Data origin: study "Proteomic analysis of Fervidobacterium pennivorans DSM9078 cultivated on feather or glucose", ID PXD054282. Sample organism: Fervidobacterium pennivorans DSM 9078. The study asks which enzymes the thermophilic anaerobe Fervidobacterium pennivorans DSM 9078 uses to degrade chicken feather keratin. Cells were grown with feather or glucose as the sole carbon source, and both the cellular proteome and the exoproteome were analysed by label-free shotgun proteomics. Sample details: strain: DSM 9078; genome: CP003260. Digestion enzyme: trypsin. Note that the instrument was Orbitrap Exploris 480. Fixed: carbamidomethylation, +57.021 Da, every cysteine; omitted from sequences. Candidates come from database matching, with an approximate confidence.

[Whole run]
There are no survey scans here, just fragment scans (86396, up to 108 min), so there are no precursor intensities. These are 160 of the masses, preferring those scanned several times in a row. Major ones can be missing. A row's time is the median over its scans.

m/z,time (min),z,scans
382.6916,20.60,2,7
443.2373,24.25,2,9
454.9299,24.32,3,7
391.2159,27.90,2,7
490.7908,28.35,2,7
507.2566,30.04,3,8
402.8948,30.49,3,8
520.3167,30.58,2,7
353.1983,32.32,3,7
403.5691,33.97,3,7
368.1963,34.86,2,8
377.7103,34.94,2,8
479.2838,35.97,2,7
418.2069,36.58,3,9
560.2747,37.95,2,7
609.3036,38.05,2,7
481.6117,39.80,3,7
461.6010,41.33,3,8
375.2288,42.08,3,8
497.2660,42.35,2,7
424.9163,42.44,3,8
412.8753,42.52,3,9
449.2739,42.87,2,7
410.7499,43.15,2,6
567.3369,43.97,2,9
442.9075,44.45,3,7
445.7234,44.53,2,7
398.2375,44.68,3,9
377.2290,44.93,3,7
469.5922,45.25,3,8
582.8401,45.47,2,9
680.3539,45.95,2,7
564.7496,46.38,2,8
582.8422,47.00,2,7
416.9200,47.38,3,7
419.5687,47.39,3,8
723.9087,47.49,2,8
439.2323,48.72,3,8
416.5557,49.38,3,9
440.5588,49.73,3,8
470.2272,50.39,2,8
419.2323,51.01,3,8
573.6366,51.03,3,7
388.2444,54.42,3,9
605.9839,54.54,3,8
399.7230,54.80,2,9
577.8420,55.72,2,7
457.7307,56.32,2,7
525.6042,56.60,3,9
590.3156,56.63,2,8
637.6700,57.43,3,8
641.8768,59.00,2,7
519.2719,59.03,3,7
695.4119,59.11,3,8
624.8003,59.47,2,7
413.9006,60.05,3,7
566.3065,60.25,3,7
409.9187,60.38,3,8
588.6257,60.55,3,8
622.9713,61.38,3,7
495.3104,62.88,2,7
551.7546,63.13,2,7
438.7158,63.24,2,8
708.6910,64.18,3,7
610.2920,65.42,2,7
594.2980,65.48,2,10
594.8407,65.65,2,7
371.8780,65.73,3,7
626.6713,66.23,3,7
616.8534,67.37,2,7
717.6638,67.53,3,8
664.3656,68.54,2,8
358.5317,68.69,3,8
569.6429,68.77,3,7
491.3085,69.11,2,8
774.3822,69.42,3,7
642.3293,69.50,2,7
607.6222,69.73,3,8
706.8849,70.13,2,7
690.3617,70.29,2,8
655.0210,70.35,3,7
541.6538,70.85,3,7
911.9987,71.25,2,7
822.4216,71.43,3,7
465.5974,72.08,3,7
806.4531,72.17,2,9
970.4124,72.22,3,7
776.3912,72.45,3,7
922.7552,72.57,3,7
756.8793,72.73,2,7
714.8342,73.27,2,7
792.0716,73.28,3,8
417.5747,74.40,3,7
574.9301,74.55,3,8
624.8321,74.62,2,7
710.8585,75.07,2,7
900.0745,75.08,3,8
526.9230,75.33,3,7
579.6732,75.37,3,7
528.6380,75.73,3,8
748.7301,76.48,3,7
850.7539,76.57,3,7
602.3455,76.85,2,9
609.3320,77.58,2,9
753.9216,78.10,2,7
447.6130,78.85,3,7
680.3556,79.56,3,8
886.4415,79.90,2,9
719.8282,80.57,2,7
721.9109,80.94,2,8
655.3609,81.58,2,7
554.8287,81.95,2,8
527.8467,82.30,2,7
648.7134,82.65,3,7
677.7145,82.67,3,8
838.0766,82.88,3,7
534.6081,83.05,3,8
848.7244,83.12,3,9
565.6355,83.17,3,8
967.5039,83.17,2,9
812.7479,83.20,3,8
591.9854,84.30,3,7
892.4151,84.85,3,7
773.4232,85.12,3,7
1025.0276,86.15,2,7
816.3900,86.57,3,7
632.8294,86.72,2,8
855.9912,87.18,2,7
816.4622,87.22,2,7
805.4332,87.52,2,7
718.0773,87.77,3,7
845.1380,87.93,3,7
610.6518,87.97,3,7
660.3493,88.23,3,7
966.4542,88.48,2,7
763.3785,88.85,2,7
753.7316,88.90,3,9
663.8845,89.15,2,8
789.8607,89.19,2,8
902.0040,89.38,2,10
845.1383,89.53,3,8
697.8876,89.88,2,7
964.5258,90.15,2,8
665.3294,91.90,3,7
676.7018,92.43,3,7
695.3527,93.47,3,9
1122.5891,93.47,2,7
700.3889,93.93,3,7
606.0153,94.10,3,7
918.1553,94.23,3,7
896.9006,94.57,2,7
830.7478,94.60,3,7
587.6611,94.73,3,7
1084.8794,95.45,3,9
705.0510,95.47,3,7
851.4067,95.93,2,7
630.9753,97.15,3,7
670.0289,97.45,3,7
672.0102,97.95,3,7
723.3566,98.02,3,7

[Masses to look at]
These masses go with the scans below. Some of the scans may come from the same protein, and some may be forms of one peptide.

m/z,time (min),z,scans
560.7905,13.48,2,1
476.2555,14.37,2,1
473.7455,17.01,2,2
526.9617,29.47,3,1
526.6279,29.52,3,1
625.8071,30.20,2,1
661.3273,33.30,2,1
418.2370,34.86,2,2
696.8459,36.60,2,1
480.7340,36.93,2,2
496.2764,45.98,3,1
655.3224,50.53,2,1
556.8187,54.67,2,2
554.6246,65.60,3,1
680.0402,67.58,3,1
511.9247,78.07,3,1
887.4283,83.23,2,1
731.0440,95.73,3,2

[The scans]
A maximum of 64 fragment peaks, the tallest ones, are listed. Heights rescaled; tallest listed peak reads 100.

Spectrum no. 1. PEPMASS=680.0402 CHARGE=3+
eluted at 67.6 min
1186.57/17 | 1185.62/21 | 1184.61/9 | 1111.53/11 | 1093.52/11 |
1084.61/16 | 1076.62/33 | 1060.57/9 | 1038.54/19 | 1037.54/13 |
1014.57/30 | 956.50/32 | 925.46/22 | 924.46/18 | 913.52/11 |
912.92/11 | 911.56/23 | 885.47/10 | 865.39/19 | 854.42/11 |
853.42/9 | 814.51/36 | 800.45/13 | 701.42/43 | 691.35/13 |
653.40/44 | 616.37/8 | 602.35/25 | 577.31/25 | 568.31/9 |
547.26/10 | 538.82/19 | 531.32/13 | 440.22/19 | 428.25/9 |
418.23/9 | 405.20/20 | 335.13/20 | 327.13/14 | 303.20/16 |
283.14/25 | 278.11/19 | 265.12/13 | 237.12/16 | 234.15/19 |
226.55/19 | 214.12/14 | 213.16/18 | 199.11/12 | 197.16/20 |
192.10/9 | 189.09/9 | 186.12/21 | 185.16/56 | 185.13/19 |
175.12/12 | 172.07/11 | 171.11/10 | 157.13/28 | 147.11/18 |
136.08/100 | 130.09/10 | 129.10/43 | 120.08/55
Call: YTSEKVTSNTLIVAIDGVK (confidence 99%)
Peak annotations: y_1-H2O = 129.10 | y_1-NH3 = 130.09 | immonium Y = 136.08 | y_1 = 147.11 | a_2 = 237.12 | b_2 = 265.12 | y_3 = 303.20 | y_4 = 418.23 | y_5 = 531.32 | b_10-H2O^2 = 547.26 | y_6 = 602.35 | y_7 = 701.42 | y_8 = 814.51 | b_10-H2O = 1093.52 | b_10 = 1111.53
Probable co-eluting peptide: IVEENEHFIAFEPYAAR/3 at m/z 679.00, with y_1 = 175.12 | b_2 = 213.16 | y_5 = 577.31 | y_7 = 853.42 | y_8 = 924.46 | y_9 = 1037.54 | y_10 = 1184.61

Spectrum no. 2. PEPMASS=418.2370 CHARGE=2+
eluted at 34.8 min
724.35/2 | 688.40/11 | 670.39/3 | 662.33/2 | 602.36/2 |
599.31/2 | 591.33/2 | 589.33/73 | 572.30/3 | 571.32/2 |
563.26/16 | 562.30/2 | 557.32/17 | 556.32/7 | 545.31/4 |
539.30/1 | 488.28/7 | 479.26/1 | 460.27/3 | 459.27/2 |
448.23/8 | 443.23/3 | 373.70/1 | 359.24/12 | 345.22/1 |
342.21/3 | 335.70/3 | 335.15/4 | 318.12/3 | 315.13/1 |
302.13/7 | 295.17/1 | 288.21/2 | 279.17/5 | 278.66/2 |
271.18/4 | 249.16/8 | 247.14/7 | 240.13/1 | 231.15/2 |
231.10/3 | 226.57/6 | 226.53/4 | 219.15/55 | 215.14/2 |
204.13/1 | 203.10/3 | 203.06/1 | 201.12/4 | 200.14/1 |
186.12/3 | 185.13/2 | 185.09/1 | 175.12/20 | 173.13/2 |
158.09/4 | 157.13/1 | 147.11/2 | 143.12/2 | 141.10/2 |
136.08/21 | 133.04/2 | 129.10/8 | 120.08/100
Call: FVTEAIR (confidence 99%)
Peak annotations: immonium F = 120.08 | internal AI-CO = 157.13 | y_1-NH3 = 158.09 | internal VT-CO = 173.13 | y_1 = 175.12 | internal AI = 185.13 | internal VT = 201.12 | internal TE-CO = 203.10 | a_2 = 219.15 | internal TE = 231.10 | b_2 = 247.14 | y_2-NH3 = 271.18 | y_2 = 288.21 | y_5^2 = 295.17 | internal TEA = 302.13 | y_6-H2O^2 = 335.70 | y_3-NH3 = 342.21 | y_3 = 359.24 | y_4 = 488.28 | y_5-H2O = 571.32 | y_5-NH3 = 572.30 | y_5 = 589.33 | y_6-H2O = 670.39 | y_6 = 688.40

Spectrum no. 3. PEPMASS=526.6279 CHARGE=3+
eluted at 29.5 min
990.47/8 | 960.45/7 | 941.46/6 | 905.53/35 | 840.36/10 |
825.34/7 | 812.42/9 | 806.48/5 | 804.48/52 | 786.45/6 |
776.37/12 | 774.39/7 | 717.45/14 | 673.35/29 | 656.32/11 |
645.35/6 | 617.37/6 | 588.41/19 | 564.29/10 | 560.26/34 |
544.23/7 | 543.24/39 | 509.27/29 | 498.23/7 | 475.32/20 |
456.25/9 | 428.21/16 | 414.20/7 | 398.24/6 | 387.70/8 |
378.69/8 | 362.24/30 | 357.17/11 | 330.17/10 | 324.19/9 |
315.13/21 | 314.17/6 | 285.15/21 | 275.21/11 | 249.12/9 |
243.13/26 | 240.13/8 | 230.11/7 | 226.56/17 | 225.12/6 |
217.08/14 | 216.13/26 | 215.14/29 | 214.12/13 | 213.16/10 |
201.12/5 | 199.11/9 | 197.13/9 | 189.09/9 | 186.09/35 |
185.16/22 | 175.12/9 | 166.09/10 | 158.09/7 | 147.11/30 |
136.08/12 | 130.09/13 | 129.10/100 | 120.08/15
Call: KSETNITSELISKK (confidence 99%)
Peak annotations: y_1-H2O = 129.10 | y_1-NH3 = 130.09 | y_1 = 147.11 | internal TS = 189.09 | internal IT-H2O = 197.13 | b_2-NH3 = 199.11 | internal IS = 201.12 | internal IT = 215.14 | b_2 = 216.13 | internal SE = 217.08 | internal EL-H2O = 225.12 | internal EL = 243.13 | y_2 = 275.21 | internal SEL = 330.17 | y_3 = 362.24 | b_7-H2O^2 = 378.69 | b_7^2 = 387.70 | b_4-H2O = 428.21 | y_4 = 475.32 | b_5-NH3 = 543.24 | b_5 = 560.26 | y_5 = 588.41 | b_6-NH3 = 656.32 | b_6 = 673.35 | y_6 = 717.45 | b_7 = 774.39 | y_7 = 804.48 | y_8 = 905.53 | b_9 = 990.47

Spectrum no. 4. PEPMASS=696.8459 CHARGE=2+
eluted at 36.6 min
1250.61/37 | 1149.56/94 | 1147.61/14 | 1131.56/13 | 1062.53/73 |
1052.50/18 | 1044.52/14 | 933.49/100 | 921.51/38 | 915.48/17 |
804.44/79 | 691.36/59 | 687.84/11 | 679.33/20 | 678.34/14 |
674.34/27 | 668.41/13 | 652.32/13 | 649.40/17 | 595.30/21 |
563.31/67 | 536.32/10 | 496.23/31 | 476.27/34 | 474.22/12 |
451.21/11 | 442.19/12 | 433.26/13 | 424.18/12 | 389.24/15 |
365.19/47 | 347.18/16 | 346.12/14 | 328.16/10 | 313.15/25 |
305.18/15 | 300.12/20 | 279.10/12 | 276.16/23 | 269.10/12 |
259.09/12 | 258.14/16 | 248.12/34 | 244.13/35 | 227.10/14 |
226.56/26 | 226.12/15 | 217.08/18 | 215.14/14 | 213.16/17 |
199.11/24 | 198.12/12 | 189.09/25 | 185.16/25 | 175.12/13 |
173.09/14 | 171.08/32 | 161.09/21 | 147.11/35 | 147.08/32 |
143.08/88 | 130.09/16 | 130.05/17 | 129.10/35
Call: AATSEELQSSLEK (confidence 99%)
Peak annotations: y_1-H2O = 129.10 | y_1-NH3 = 130.09 | b_2 = 143.08 | y_1 = 147.11 | internal TS-CO = 161.09 | internal TS-H2O = 171.08 | internal AT = 173.09 | internal TS = 189.09 | internal SE = 217.08 | b_3-H2O = 226.12 | b_3 = 244.13 | y_2-H2O = 258.14 | internal EE = 259.09 | y_2 = 276.16 | b_4-H2O = 313.15 | internal SEE = 346.12 | y_3 = 389.24 | b_5-H2O = 442.19 | y_4 = 476.27 | y_5 = 563.31 | y_12-H2O^2 = 652.32 | y_6-NH3 = 674.34 | precursor-H2O^2 = 687.84 | y_6 = 691.36 | y_7 = 804.44 | y_8-H2O = 915.48 | y_8 = 933.49 | y_9-H2O = 1044.52 | y_9 = 1062.53 | y_10-H2O = 1131.56 | y_10 = 1149.56 | y_11 = 1250.61

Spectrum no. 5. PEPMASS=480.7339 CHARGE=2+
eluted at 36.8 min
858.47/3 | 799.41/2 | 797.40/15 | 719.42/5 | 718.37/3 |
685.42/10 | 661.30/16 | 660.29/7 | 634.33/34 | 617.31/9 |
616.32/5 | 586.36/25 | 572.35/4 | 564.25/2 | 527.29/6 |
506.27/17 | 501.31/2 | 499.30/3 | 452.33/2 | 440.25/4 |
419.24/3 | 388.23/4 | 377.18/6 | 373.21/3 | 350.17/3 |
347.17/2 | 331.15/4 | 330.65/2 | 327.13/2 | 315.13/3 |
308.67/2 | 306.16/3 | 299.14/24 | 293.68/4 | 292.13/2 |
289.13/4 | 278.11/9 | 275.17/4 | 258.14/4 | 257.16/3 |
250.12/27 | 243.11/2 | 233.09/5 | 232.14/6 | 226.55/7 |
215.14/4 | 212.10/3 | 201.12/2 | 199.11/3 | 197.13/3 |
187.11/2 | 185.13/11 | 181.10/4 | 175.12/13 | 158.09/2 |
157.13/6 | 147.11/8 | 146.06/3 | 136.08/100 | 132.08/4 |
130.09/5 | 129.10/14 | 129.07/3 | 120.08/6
Call: YYQSLMR (confidence 99%)
Peak annotations: immonium Y = 136.08 | y_1-NH3 = 158.09 | y_1 = 175.12 | internal SL = 201.12 | y_2-NH3 = 289.13 | internal YQ = 292.13 | a_2 = 299.14 | y_2 = 306.16 | y_5-H2O^2 = 308.67 | b_2 = 327.13 | y_3 = 419.24 | y_4 = 506.27 | y_5-H2O = 616.32 | y_5-NH3 = 617.31 | y_5 = 634.33 | y_6 = 797.40

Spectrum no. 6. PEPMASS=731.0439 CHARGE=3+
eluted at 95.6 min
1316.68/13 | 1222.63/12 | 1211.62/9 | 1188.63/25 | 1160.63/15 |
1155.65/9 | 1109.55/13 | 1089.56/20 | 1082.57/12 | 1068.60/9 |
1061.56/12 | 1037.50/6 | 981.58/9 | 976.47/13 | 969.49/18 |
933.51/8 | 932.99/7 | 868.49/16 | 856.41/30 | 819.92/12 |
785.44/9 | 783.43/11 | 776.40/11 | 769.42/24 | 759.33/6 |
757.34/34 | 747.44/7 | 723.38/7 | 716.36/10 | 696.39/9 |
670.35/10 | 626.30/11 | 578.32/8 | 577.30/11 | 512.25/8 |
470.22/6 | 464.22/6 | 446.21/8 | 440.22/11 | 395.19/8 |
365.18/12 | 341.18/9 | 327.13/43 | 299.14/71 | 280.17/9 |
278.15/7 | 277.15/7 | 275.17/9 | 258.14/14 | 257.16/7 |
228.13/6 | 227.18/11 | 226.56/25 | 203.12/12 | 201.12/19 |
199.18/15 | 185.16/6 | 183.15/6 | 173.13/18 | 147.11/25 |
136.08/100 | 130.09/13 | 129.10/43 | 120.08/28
Call: YYLLSPDKELLVMNFSMK (confidence 99%)
Peak annotations: immonium F = 120.08 | y_1-H2O = 129.10 | y_1-NH3 = 130.09 | immonium Y = 136.08 | y_1 = 147.11 | internal LS-CO = 173.13 | internal LL-CO = 199.18 | internal LS = 201.12 | internal LL = 227.18 | internal KE = 258.14 | internal YL = 277.15 | y_2 = 278.15 | a_2 = 299.14 | b_2 = 327.13 | internal PDK = 341.18 | y_3 = 365.18 | b_3 = 440.22 | internal PDKE = 470.22 | y_4 = 512.25 | y_5 = 626.30 | internal PDKELL = 696.39 | y_6 = 757.34 | y_13^2 = 776.40 | b_13^2 = 783.43 | y_14^2 = 819.92 | y_7 = 856.41 | y_16^2 = 932.99 | y_8 = 969.49 | y_9 = 1082.57 | b_9 = 1109.55 | y_10 = 1211.62 | b_10 = 1222.63

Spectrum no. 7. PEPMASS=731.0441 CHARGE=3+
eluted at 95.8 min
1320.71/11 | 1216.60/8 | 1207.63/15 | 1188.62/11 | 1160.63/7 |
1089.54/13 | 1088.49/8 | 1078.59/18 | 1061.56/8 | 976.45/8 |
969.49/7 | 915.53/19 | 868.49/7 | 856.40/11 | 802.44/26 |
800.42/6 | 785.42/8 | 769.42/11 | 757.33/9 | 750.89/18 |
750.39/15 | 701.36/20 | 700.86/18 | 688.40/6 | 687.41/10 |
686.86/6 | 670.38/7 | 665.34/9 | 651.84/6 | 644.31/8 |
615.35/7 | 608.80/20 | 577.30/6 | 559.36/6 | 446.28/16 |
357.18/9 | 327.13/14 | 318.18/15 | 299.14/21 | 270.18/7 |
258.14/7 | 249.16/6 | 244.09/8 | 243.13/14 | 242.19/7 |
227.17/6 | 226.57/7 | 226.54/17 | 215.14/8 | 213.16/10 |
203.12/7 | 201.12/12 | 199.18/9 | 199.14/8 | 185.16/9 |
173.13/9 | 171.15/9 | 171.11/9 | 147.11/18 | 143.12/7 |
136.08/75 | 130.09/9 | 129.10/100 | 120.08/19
Same precursor as scan 6 and at about the same time. Shared peaks include scan 6's b_2, y_1, y_6, y_7 and y_8.
Call: YYLLSPDKELLVMNFSMK (confidence 90%)
Peak annotations: immonium F = 120.08 | y_1-H2O = 129.10 | y_1-NH3 = 130.09 | immonium Y = 136.08 | y_1 = 147.11 | a_2 = 299.14 | b_2 = 327.13 | y_6 = 757.33 | y_7 = 856.40 | y_8 = 969.49

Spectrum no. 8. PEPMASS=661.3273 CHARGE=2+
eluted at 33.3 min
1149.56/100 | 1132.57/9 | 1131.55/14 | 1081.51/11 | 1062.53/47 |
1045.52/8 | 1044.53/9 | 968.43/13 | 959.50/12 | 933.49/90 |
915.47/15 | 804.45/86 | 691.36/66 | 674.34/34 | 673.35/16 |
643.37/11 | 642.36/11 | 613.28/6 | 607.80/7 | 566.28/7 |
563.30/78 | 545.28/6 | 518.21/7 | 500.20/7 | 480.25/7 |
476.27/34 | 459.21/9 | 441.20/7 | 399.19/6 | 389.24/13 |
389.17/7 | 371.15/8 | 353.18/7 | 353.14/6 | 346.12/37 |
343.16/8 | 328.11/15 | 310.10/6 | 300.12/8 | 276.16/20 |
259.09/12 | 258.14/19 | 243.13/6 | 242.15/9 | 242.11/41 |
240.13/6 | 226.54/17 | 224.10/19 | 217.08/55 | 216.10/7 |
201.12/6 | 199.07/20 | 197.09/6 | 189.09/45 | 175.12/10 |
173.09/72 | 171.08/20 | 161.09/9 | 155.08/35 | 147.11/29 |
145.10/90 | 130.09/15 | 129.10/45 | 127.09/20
Compared with scan 4, the neutral mass is about 71.04 Da lighter. The peaks in common include that scan's y_3, y_4, y_5, y_6, y_7, y_8, y_9 and y_10. Shifted by that mass: that scan's b_3 to 173.09 (b_2 here).
Call: ATSEELQSSLEK (confidence 99%)
Peak annotations: y_1-H2O = 129.10 | y_1-NH3 = 130.09 | a_2 = 145.10 | y_1 = 147.11 | b_2-H2O = 155.08 | internal TS-CO = 161.09 | internal TS-H2O = 171.08 | b_2 = 173.09 | internal TS = 189.09 | internal SE-H2O = 199.07 | internal SL = 201.12 | internal QS = 216.10 | internal SE = 217.08 | b_3-H2O = 242.11 | internal LQ = 242.15 | internal EL = 243.13 | y_2-H2O = 258.14 | internal EE = 259.09 | y_2 = 276.16 | internal SEE-H2O = 328.11 | internal SEE = 346.12 | b_4-H2O = 371.15 | b_4 = 389.17 | y_3 = 389.24 | internal SEEL = 459.21 | y_4 = 476.27 | b_5-H2O = 500.20 | b_5 = 518.21 | y_5 = 563.30 | y_10-H2O^2 = 566.28 | b_6-H2O = 613.28 | y_6-H2O = 673.35 | y_6-NH3 = 674.34 | y_6 = 691.36 | y_7 = 804.45 | y_8-H2O = 915.47 | y_8 = 933.49 | y_9-H2O = 1044.53 | y_9 = 1062.53 | y_10-H2O = 1131.55 | y_10 = 1149.56

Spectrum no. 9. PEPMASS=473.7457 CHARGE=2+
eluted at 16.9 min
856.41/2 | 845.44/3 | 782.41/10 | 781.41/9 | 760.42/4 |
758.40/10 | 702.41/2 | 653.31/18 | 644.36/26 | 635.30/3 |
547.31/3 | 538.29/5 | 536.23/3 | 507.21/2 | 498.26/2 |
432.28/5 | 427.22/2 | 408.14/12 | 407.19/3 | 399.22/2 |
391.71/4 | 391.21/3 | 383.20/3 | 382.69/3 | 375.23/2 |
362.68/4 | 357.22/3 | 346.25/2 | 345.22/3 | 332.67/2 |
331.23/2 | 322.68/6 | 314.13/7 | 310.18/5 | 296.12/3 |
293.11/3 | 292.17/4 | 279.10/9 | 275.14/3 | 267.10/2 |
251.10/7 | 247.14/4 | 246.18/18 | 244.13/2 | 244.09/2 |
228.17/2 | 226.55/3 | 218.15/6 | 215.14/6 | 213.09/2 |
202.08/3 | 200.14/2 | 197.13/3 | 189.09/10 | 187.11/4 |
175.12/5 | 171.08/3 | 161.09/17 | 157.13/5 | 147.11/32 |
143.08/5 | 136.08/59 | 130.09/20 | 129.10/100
Call: TSNPDTIAK (confidence 99%)
Peak annotations: y_1-H2O = 129.10 | y_1-NH3 = 130.09 | y_1 = 147.11 | a_2 = 161.09 | b_2-H2O = 171.08 | b_2 = 189.09 | y_2-H2O = 200.14 | y_2 = 218.15 | a_3 = 275.14 | internal PDT-H2O = 296.12 | internal PDT = 314.13 | y_6^2 = 322.68 | y_3 = 331.23 | internal PDTI = 427.22 | y_4 = 432.28 | internal PDTIA = 498.26 | y_5 = 547.31 | y_6 = 644.36 | y_7 = 758.40 | y_8 = 845.44

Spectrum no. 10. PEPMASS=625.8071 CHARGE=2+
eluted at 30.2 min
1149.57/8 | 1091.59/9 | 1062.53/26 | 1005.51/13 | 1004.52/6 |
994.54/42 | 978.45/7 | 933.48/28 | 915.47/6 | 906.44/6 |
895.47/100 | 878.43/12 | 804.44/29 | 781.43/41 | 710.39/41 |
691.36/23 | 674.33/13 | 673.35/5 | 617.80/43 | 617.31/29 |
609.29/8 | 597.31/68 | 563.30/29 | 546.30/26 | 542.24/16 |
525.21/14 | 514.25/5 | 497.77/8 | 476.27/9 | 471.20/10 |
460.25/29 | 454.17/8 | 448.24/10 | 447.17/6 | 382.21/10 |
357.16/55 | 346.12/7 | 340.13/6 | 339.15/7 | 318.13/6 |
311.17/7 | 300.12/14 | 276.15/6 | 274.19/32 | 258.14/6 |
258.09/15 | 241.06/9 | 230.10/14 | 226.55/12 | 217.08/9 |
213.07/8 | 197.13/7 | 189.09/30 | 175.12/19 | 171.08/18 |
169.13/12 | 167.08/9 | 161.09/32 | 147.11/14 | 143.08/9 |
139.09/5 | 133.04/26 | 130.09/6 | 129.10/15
Compared with scan 8, the neutral mass is about 71.04 Da lighter. Shared peaks include scan 8's y_2, y_4, y_5, y_6, y_7, y_8, y_9 and y_10. Moved by the same mass: scan 8's b_4 to 318.13 (b_3 here), b_5 to 447.17 (b_4 here).
Call: TSEELQSSLEK (confidence 99%)
Peak annotations: y_1-H2O = 129.10 | y_1-NH3 = 130.09 | y_1 = 147.11 | a_2 = 161.09 | b_2-H2O = 171.08 | b_2 = 189.09 | y_2-H2O = 258.14 | y_2 = 276.15 | b_3-H2O = 300.12 | b_3 = 318.13 | internal SEE = 346.12 | b_4 = 447.17 | y_4 = 476.27 | y_5 = 563.30 | y_6-H2O = 673.35 | y_6-NH3 = 674.33 | y_6 = 691.36 | y_7 = 804.44 | y_8-H2O = 915.47 | y_8 = 933.48 | y_9 = 1062.53 | y_10 = 1149.57

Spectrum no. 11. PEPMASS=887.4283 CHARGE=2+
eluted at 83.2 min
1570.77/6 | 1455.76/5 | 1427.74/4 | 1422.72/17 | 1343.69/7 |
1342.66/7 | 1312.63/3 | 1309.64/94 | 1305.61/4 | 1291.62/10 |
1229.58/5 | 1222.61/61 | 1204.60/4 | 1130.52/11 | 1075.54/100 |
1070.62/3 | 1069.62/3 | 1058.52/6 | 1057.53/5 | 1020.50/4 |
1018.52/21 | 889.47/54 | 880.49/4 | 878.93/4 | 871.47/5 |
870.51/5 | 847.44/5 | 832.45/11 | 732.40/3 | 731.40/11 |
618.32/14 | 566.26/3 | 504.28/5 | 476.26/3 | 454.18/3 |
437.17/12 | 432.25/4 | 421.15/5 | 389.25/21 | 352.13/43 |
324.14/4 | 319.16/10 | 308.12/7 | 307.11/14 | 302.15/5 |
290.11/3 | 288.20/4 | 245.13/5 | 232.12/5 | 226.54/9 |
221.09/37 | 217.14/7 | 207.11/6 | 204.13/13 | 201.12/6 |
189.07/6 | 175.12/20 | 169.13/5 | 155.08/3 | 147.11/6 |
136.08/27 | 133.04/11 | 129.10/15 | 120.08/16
Call: YGMLSFGEGTINDTIR (confidence 99%)
Peak annotations: immonium F = 120.08 | immonium Y = 136.08 | y_1 = 175.12 | internal GM = 189.07 | internal LS = 201.12 | internal ML-CO = 217.14 | b_2 = 221.09 | internal ML = 245.13 | y_2 = 288.20 | internal GML = 302.15 | a_3 = 324.14 | b_3 = 352.13 | y_3 = 389.25 | y_4 = 504.28 | y_5 = 618.32 | y_6 = 731.40 | y_7 = 832.45 | y_8 = 889.47 | y_9 = 1018.52 | y_10-H2O = 1057.53 | y_10-NH3 = 1058.52 | y_10 = 1075.54 | y_11-H2O = 1204.60 | y_11 = 1222.61 | y_12-H2O = 1291.62 | y_12 = 1309.64 | y_13 = 1422.72

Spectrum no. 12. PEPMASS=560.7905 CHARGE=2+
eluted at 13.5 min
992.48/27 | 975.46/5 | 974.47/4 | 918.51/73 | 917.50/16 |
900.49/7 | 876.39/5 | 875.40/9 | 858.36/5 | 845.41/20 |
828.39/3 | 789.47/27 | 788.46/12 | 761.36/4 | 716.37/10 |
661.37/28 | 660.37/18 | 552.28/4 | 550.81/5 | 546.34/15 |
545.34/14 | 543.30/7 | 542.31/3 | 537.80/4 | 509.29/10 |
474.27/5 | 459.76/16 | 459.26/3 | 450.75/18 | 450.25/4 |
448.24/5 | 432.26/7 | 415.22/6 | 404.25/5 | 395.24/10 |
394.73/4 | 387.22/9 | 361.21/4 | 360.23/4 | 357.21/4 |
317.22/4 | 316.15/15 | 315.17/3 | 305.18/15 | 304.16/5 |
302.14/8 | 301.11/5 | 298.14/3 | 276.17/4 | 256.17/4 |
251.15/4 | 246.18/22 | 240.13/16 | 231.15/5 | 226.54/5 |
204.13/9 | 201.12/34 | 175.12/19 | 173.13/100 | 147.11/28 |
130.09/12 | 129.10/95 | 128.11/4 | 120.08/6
Call: KFENQNNVK (confidence 99%)
Peak annotations: immonium F = 120.08 | y_1-H2O = 129.10 | y_1-NH3 = 130.09 | y_1 = 147.11 | y_2 = 246.18 | b_2 = 276.17 | y_3 = 360.23 | y_4 = 474.27 | precursor-NH3^2 = 552.28 | y_6 = 716.37 | b_6 = 761.36 | y_7-NH3 = 828.39 | y_7 = 845.41 | b_7 = 875.40 | b_8 = 974.47 | y_8-NH3 = 975.46 | y_8 = 992.48

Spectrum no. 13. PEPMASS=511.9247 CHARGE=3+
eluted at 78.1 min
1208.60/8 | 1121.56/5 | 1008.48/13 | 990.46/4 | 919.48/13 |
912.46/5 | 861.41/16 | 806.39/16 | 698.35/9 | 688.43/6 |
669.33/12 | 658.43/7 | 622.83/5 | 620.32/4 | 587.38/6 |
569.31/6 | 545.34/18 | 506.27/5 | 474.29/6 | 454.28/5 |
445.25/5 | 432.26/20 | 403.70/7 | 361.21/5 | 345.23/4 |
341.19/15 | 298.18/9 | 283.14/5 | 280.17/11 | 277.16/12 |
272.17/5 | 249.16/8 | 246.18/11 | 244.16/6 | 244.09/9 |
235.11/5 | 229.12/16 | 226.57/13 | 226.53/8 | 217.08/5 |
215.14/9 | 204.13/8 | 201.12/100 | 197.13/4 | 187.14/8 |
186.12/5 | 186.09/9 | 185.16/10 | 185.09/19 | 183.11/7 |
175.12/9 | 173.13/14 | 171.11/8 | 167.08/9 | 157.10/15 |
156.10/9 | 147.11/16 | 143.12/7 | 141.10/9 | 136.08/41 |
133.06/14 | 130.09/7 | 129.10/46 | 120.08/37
Call: DIPSLFYEDIHGK (confidence 99%)
Peak annotations: immonium F = 120.08 | y_1-H2O = 129.10 | y_1-NH3 = 130.09 | immonium Y = 136.08 | y_1 = 147.11 | internal PS-CO = 157.10 | internal PS-H2O = 167.08 | internal PS = 185.09 | y_2-H2O = 186.12 | a_2 = 201.12 | y_2 = 204.13 | b_2 = 229.12 | a_3 = 298.18 | y_3 = 341.19 | internal PSLF = 445.25 | y_4 = 454.28 | y_5 = 569.31 | y_6 = 698.35 | y_7 = 861.41 | y_8-H2O = 990.46 | y_8 = 1008.48 | y_9 = 1121.56 | y_10 = 1208.60
Probable co-eluting peptide: LGVETIIHYSFPR/3 at m/z 511.28, with b_2 = 171.11 | y_1 = 175.12 | y_2 = 272.17 | y_4 = 506.27 | y_5 = 669.33 | y_6 = 806.39 | y_7 = 919.48

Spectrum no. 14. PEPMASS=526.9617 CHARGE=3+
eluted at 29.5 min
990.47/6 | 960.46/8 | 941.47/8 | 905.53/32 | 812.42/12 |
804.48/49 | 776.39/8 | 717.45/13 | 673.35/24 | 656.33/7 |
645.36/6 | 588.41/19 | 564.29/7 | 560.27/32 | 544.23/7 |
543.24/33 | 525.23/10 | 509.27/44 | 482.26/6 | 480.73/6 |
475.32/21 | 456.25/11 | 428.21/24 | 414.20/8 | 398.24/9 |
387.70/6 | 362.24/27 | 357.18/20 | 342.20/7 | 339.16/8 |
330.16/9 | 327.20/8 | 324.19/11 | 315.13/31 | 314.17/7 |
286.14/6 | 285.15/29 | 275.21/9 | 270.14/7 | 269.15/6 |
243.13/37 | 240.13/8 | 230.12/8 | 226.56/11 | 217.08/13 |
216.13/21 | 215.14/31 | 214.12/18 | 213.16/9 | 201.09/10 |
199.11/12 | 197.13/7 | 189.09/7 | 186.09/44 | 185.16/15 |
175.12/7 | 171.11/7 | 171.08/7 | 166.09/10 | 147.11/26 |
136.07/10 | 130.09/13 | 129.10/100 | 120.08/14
Call: KSETNITSELISKK at M+1 (confidence 99%)
Peak annotations: y_1-H2O = 129.10 | y_1-NH3 = 130.09 | y_1 = 147.11 | b_2-NH3 = 199.11 | b_2 = 216.13 | y_2 = 275.21 | internal SEL = 330.16 | y_3 = 362.24 | b_7^2 = 387.70 | b_4-H2O = 428.21 | y_4 = 475.32 | b_5-NH3 = 543.24 | b_5 = 560.27 | y_5 = 588.41 | a_6 = 645.36 | b_6-NH3 = 656.33 | b_6 = 673.35 | y_6 = 717.45 | y_7 = 804.48 | y_8 = 905.53 | b_9 = 990.47

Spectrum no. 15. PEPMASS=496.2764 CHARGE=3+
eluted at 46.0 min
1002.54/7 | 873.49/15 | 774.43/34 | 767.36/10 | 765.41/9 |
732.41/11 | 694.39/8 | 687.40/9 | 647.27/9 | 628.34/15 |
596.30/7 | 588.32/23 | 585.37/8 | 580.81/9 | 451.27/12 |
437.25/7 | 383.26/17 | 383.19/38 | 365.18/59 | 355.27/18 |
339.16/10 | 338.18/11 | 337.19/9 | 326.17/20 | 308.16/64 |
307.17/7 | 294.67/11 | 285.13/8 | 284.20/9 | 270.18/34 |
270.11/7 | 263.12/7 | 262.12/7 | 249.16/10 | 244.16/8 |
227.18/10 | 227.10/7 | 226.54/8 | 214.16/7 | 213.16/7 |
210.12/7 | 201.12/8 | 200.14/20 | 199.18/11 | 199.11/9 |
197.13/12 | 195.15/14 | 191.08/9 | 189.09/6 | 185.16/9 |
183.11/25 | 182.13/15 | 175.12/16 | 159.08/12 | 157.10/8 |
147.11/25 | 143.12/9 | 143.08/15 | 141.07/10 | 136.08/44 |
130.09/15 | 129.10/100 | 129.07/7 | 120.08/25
Call: unidentified

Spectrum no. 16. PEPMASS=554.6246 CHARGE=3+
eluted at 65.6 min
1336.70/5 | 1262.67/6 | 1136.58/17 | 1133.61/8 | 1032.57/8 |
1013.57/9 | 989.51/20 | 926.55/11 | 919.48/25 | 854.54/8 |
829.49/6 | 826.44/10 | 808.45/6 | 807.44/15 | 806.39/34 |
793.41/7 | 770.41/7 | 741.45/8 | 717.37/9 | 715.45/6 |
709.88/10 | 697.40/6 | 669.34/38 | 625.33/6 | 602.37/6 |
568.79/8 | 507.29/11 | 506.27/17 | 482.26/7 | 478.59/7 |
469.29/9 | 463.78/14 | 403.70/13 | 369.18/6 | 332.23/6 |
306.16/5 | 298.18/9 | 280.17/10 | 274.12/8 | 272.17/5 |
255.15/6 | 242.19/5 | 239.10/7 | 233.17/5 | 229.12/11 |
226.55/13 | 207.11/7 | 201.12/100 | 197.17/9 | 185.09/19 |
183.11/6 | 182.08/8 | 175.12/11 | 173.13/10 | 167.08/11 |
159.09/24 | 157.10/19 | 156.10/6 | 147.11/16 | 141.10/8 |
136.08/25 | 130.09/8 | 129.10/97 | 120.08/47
Compared with scan 13, the neutral mass is about 128.10 Da heavier. The peaks in common include scan 13's b_2 and y_1. Shifted by that mass: scan 13's y_2 to 332.23 (y_3 here), y_3 to 469.29 (y_4 here), y_5 to 697.40 (y_6 here), y_6 to 826.44 (y_7 here), y_7 to 989.51 (y_8 here).
Call: DIPSLFYEDIHGKK (confidence 99%)
Peak annotations: immonium F = 120.08 | y_1-H2O = 129.10 | y_1-NH3 = 130.09 | immonium Y = 136.08 | y_1 = 147.11 | a_2 = 201.12 | b_2 = 229.12 | a_3 = 298.18 | y_3 = 332.23 | y_4 = 469.29 | y_12^3 = 478.59 | y_9^2 = 568.79 | y_10^2 = 625.33 | y_6 = 697.40 | y_12^2 = 717.37 | y_7 = 826.44 | y_8 = 989.51 | y_9 = 1136.58 | y_11 = 1336.70
Probable co-eluting peptide: KLGVETIIHYSFPR/3 at m/z 553.98, with y_1 = 175.12 | b_2 = 242.19 | y_2 = 272.17 | y_4 = 506.27 | y_5 = 669.34 | b_7 = 741.45 | y_6 = 806.39 | b_8 = 854.54 | y_7 = 919.48 | y_8 = 1032.57 | y_9 = 1133.61

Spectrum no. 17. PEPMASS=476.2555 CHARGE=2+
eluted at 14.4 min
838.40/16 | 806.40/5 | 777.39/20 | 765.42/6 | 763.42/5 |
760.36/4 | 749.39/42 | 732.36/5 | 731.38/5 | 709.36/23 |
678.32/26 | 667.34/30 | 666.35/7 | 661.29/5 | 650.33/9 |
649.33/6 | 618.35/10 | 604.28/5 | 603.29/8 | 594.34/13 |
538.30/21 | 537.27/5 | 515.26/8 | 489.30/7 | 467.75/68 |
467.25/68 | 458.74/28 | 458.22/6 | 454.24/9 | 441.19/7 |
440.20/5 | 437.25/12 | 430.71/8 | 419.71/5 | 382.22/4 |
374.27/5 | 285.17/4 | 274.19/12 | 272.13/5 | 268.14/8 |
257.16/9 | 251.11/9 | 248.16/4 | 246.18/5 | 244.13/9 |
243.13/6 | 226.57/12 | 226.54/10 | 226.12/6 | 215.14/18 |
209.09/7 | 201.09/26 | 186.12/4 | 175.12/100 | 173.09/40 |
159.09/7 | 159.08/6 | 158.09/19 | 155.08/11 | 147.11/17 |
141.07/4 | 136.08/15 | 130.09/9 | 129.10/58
Call: QRETYVR (confidence 99%)
Peak annotations: immonium Y = 136.08 | y_1-NH3 = 158.09 | y_1 = 175.12 | y_2-NH3 = 257.16 | b_2-NH3 = 268.14 | y_2 = 274.19 | b_2 = 285.17 | y_3 = 437.25 | precursor-H2O^2 = 467.25 | precursor-NH3^2 = 467.75 | b_4 = 515.26 | y_4 = 538.30 | y_5-H2O = 649.33 | a_5 = 650.33 | b_5-NH3 = 661.29 | y_5 = 667.34 | b_5 = 678.32 | a_6 = 749.39 | b_6-NH3 = 760.36 | b_6 = 777.39 | y_6-NH3 = 806.40

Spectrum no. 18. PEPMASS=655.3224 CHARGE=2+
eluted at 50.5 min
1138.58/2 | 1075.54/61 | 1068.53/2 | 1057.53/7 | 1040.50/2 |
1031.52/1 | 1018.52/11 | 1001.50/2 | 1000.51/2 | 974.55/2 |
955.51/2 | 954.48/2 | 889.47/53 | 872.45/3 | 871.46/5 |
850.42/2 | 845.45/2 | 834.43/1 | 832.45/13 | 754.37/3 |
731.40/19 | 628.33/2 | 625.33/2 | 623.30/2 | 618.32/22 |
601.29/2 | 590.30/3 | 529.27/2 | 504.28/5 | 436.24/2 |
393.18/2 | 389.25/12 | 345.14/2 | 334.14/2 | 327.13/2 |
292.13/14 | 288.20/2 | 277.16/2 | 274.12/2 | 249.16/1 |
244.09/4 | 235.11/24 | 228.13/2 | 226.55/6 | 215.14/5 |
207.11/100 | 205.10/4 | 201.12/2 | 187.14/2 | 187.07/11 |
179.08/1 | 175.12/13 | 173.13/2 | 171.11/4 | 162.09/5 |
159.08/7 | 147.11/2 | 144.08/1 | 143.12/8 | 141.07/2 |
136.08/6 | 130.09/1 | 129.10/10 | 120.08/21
Relative to scan 11, the neutral mass is about 464.21 Da lighter. Shared peaks include scan 11's y_3, y_4, y_5, y_6, y_7, y_8, y_9 and y_10.
Call: SFGEGTINDTIR (confidence 99%)
Peak annotations: immonium F = 120.08 | internal GT-H2O = 141.07 | internal GT = 159.08 | y_1 = 175.12 | internal GE = 187.07 | internal TI-CO = 187.14 | internal FG = 205.10 | a_2 = 207.11 | internal TI = 215.14 | internal IN = 228.13 | b_2 = 235.11 | internal GEG = 244.09 | b_3-H2O = 274.12 | y_2 = 288.20 | b_3 = 292.13 | internal FGE = 334.14 | internal GEGT = 345.14 | y_3 = 389.25 | y_8-H2O^2 = 436.24 | y_4 = 504.28 | y_10-H2O^2 = 529.27 | y_5-NH3 = 601.29 | y_5 = 618.32 | y_6 = 731.40 | y_7 = 832.45 | y_8-H2O = 871.46 | y_8-NH3 = 872.45 | y_8 = 889.47 | y_9-H2O = 1000.51 | y_9-NH3 = 1001.50 | y_9 = 1018.52 | y_10-H2O = 1057.53 | y_10 = 1075.54

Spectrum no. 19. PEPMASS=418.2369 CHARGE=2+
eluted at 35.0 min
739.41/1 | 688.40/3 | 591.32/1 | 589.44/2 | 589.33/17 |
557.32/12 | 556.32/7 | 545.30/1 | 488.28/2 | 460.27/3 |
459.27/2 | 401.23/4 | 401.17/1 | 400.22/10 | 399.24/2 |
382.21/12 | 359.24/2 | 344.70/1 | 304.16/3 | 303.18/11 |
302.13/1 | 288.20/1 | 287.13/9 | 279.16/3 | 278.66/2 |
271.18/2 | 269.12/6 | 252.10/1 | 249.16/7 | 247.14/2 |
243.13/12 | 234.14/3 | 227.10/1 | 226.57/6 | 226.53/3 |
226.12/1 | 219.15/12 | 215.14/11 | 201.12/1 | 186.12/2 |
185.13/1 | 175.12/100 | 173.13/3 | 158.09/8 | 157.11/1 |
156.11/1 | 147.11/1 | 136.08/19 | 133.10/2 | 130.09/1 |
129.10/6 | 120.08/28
Same precursor as scan 2 and at about the same time. Shared peaks include scan 2's b_2, y_1, y_2, y_3, y_4, y_5 and y_6.
Call: FVTEAIR (confidence 99%)
Peak annotations: immonium F = 120.08 | y_1-H2O = 157.11 | y_1-NH3 = 158.09 | internal VT-CO = 173.13 | y_1 = 175.12 | internal AI = 185.13 | internal VT = 201.12 | a_2 = 219.15 | b_2 = 247.14 | y_2-NH3 = 271.18 | y_2 = 288.20 | internal TEA = 302.13 | y_3 = 359.24 | y_4 = 488.28 | y_5 = 589.33 | y_6 = 688.40

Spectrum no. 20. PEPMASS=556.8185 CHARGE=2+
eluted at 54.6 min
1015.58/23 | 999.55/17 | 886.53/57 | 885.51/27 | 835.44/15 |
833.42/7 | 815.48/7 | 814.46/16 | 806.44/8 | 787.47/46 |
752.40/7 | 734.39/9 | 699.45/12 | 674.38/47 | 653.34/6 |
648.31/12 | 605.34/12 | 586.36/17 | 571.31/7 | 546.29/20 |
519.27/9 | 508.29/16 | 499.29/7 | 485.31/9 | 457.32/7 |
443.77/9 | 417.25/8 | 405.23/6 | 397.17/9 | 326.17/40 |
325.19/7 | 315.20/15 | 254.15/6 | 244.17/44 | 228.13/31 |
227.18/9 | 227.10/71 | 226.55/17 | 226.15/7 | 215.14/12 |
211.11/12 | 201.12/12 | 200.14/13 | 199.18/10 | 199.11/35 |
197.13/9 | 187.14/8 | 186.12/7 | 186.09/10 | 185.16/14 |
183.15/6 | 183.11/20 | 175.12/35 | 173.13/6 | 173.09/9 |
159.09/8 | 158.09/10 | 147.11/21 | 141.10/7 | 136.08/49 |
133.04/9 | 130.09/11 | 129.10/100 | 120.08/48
Call: INADITGLAPK (confidence 99%)
Peak annotations: y_1-H2O = 129.10 | y_1-NH3 = 130.09 | y_1 = 147.11 | a_2 = 200.14 | b_2-NH3 = 211.11 | y_2-H2O = 226.15 | b_2 = 228.13 | y_2 = 244.17 | y_3 = 315.20 | b_4-NH3 = 397.17 | y_5 = 485.31 | y_6 = 586.36 | y_7 = 699.45 | y_8 = 814.46 | y_9 = 885.51 | y_10 = 999.55

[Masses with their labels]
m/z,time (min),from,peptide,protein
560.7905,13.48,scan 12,KFENQNNVK,RND superfamily exporter (H9UEP9)
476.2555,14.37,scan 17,QRETYVR,RND superfamily exporter (H9UEP9)
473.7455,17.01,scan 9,TSNPDTIAK,RND superfamily exporter (H9UEP9)
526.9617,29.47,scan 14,KSETNITSELISKK at M+1,RND superfamily exporter (H9UEP9)
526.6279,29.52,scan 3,KSETNITSELISKK,RND superfamily exporter (H9UEP9)
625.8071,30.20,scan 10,TSEELQSSLEK,RND superfamily exporter (H9UEP9)
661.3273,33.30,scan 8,ATSEELQSSLEK,RND superfamily exporter (H9UEP9)
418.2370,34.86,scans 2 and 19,FVTEAIR,RND superfamily exporter (H9UEP9)
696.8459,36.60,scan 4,AATSEELQSSLEK,RND superfamily exporter (H9UEP9)
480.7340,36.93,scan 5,YYQSLMR,RND superfamily exporter (H9UEP9)
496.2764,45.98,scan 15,unlabelled,-
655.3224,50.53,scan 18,SFGEGTINDTIR,RND superfamily exporter (H9UEP9)
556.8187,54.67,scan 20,INADITGLAPK,RND superfamily exporter (H9UEP9)
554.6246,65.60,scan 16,DIPSLFYEDIHGKK,RND superfamily exporter (H9UEP9)
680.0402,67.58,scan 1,YTSEKVTSNTLIVAIDGVK,RND superfamily exporter (H9UEP9)
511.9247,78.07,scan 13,DIPSLFYEDIHGK,RND superfamily exporter (H9UEP9)
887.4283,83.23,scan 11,YGMLSFGEGTINDTIR,RND superfamily exporter (H9UEP9)
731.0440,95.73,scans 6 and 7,YYLLSPDKELLVMNFSMK,RND superfamily exporter (H9UEP9)

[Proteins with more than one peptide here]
- Scans 1, 2, 3, 4, 5, 6, 7, 8, 9, 10, 11, 12, 13, 14, 16, 17, 18, 19 and 20: 16 peptides of RND superfamily exporter (Ferpe_1943, H9UEP9). These scans cover residues 40-50, 61-88, 115-137, 175-192, 200-206, 214-222, 403-409, 453-466, 479-491 and 570-583 of its 794 residues.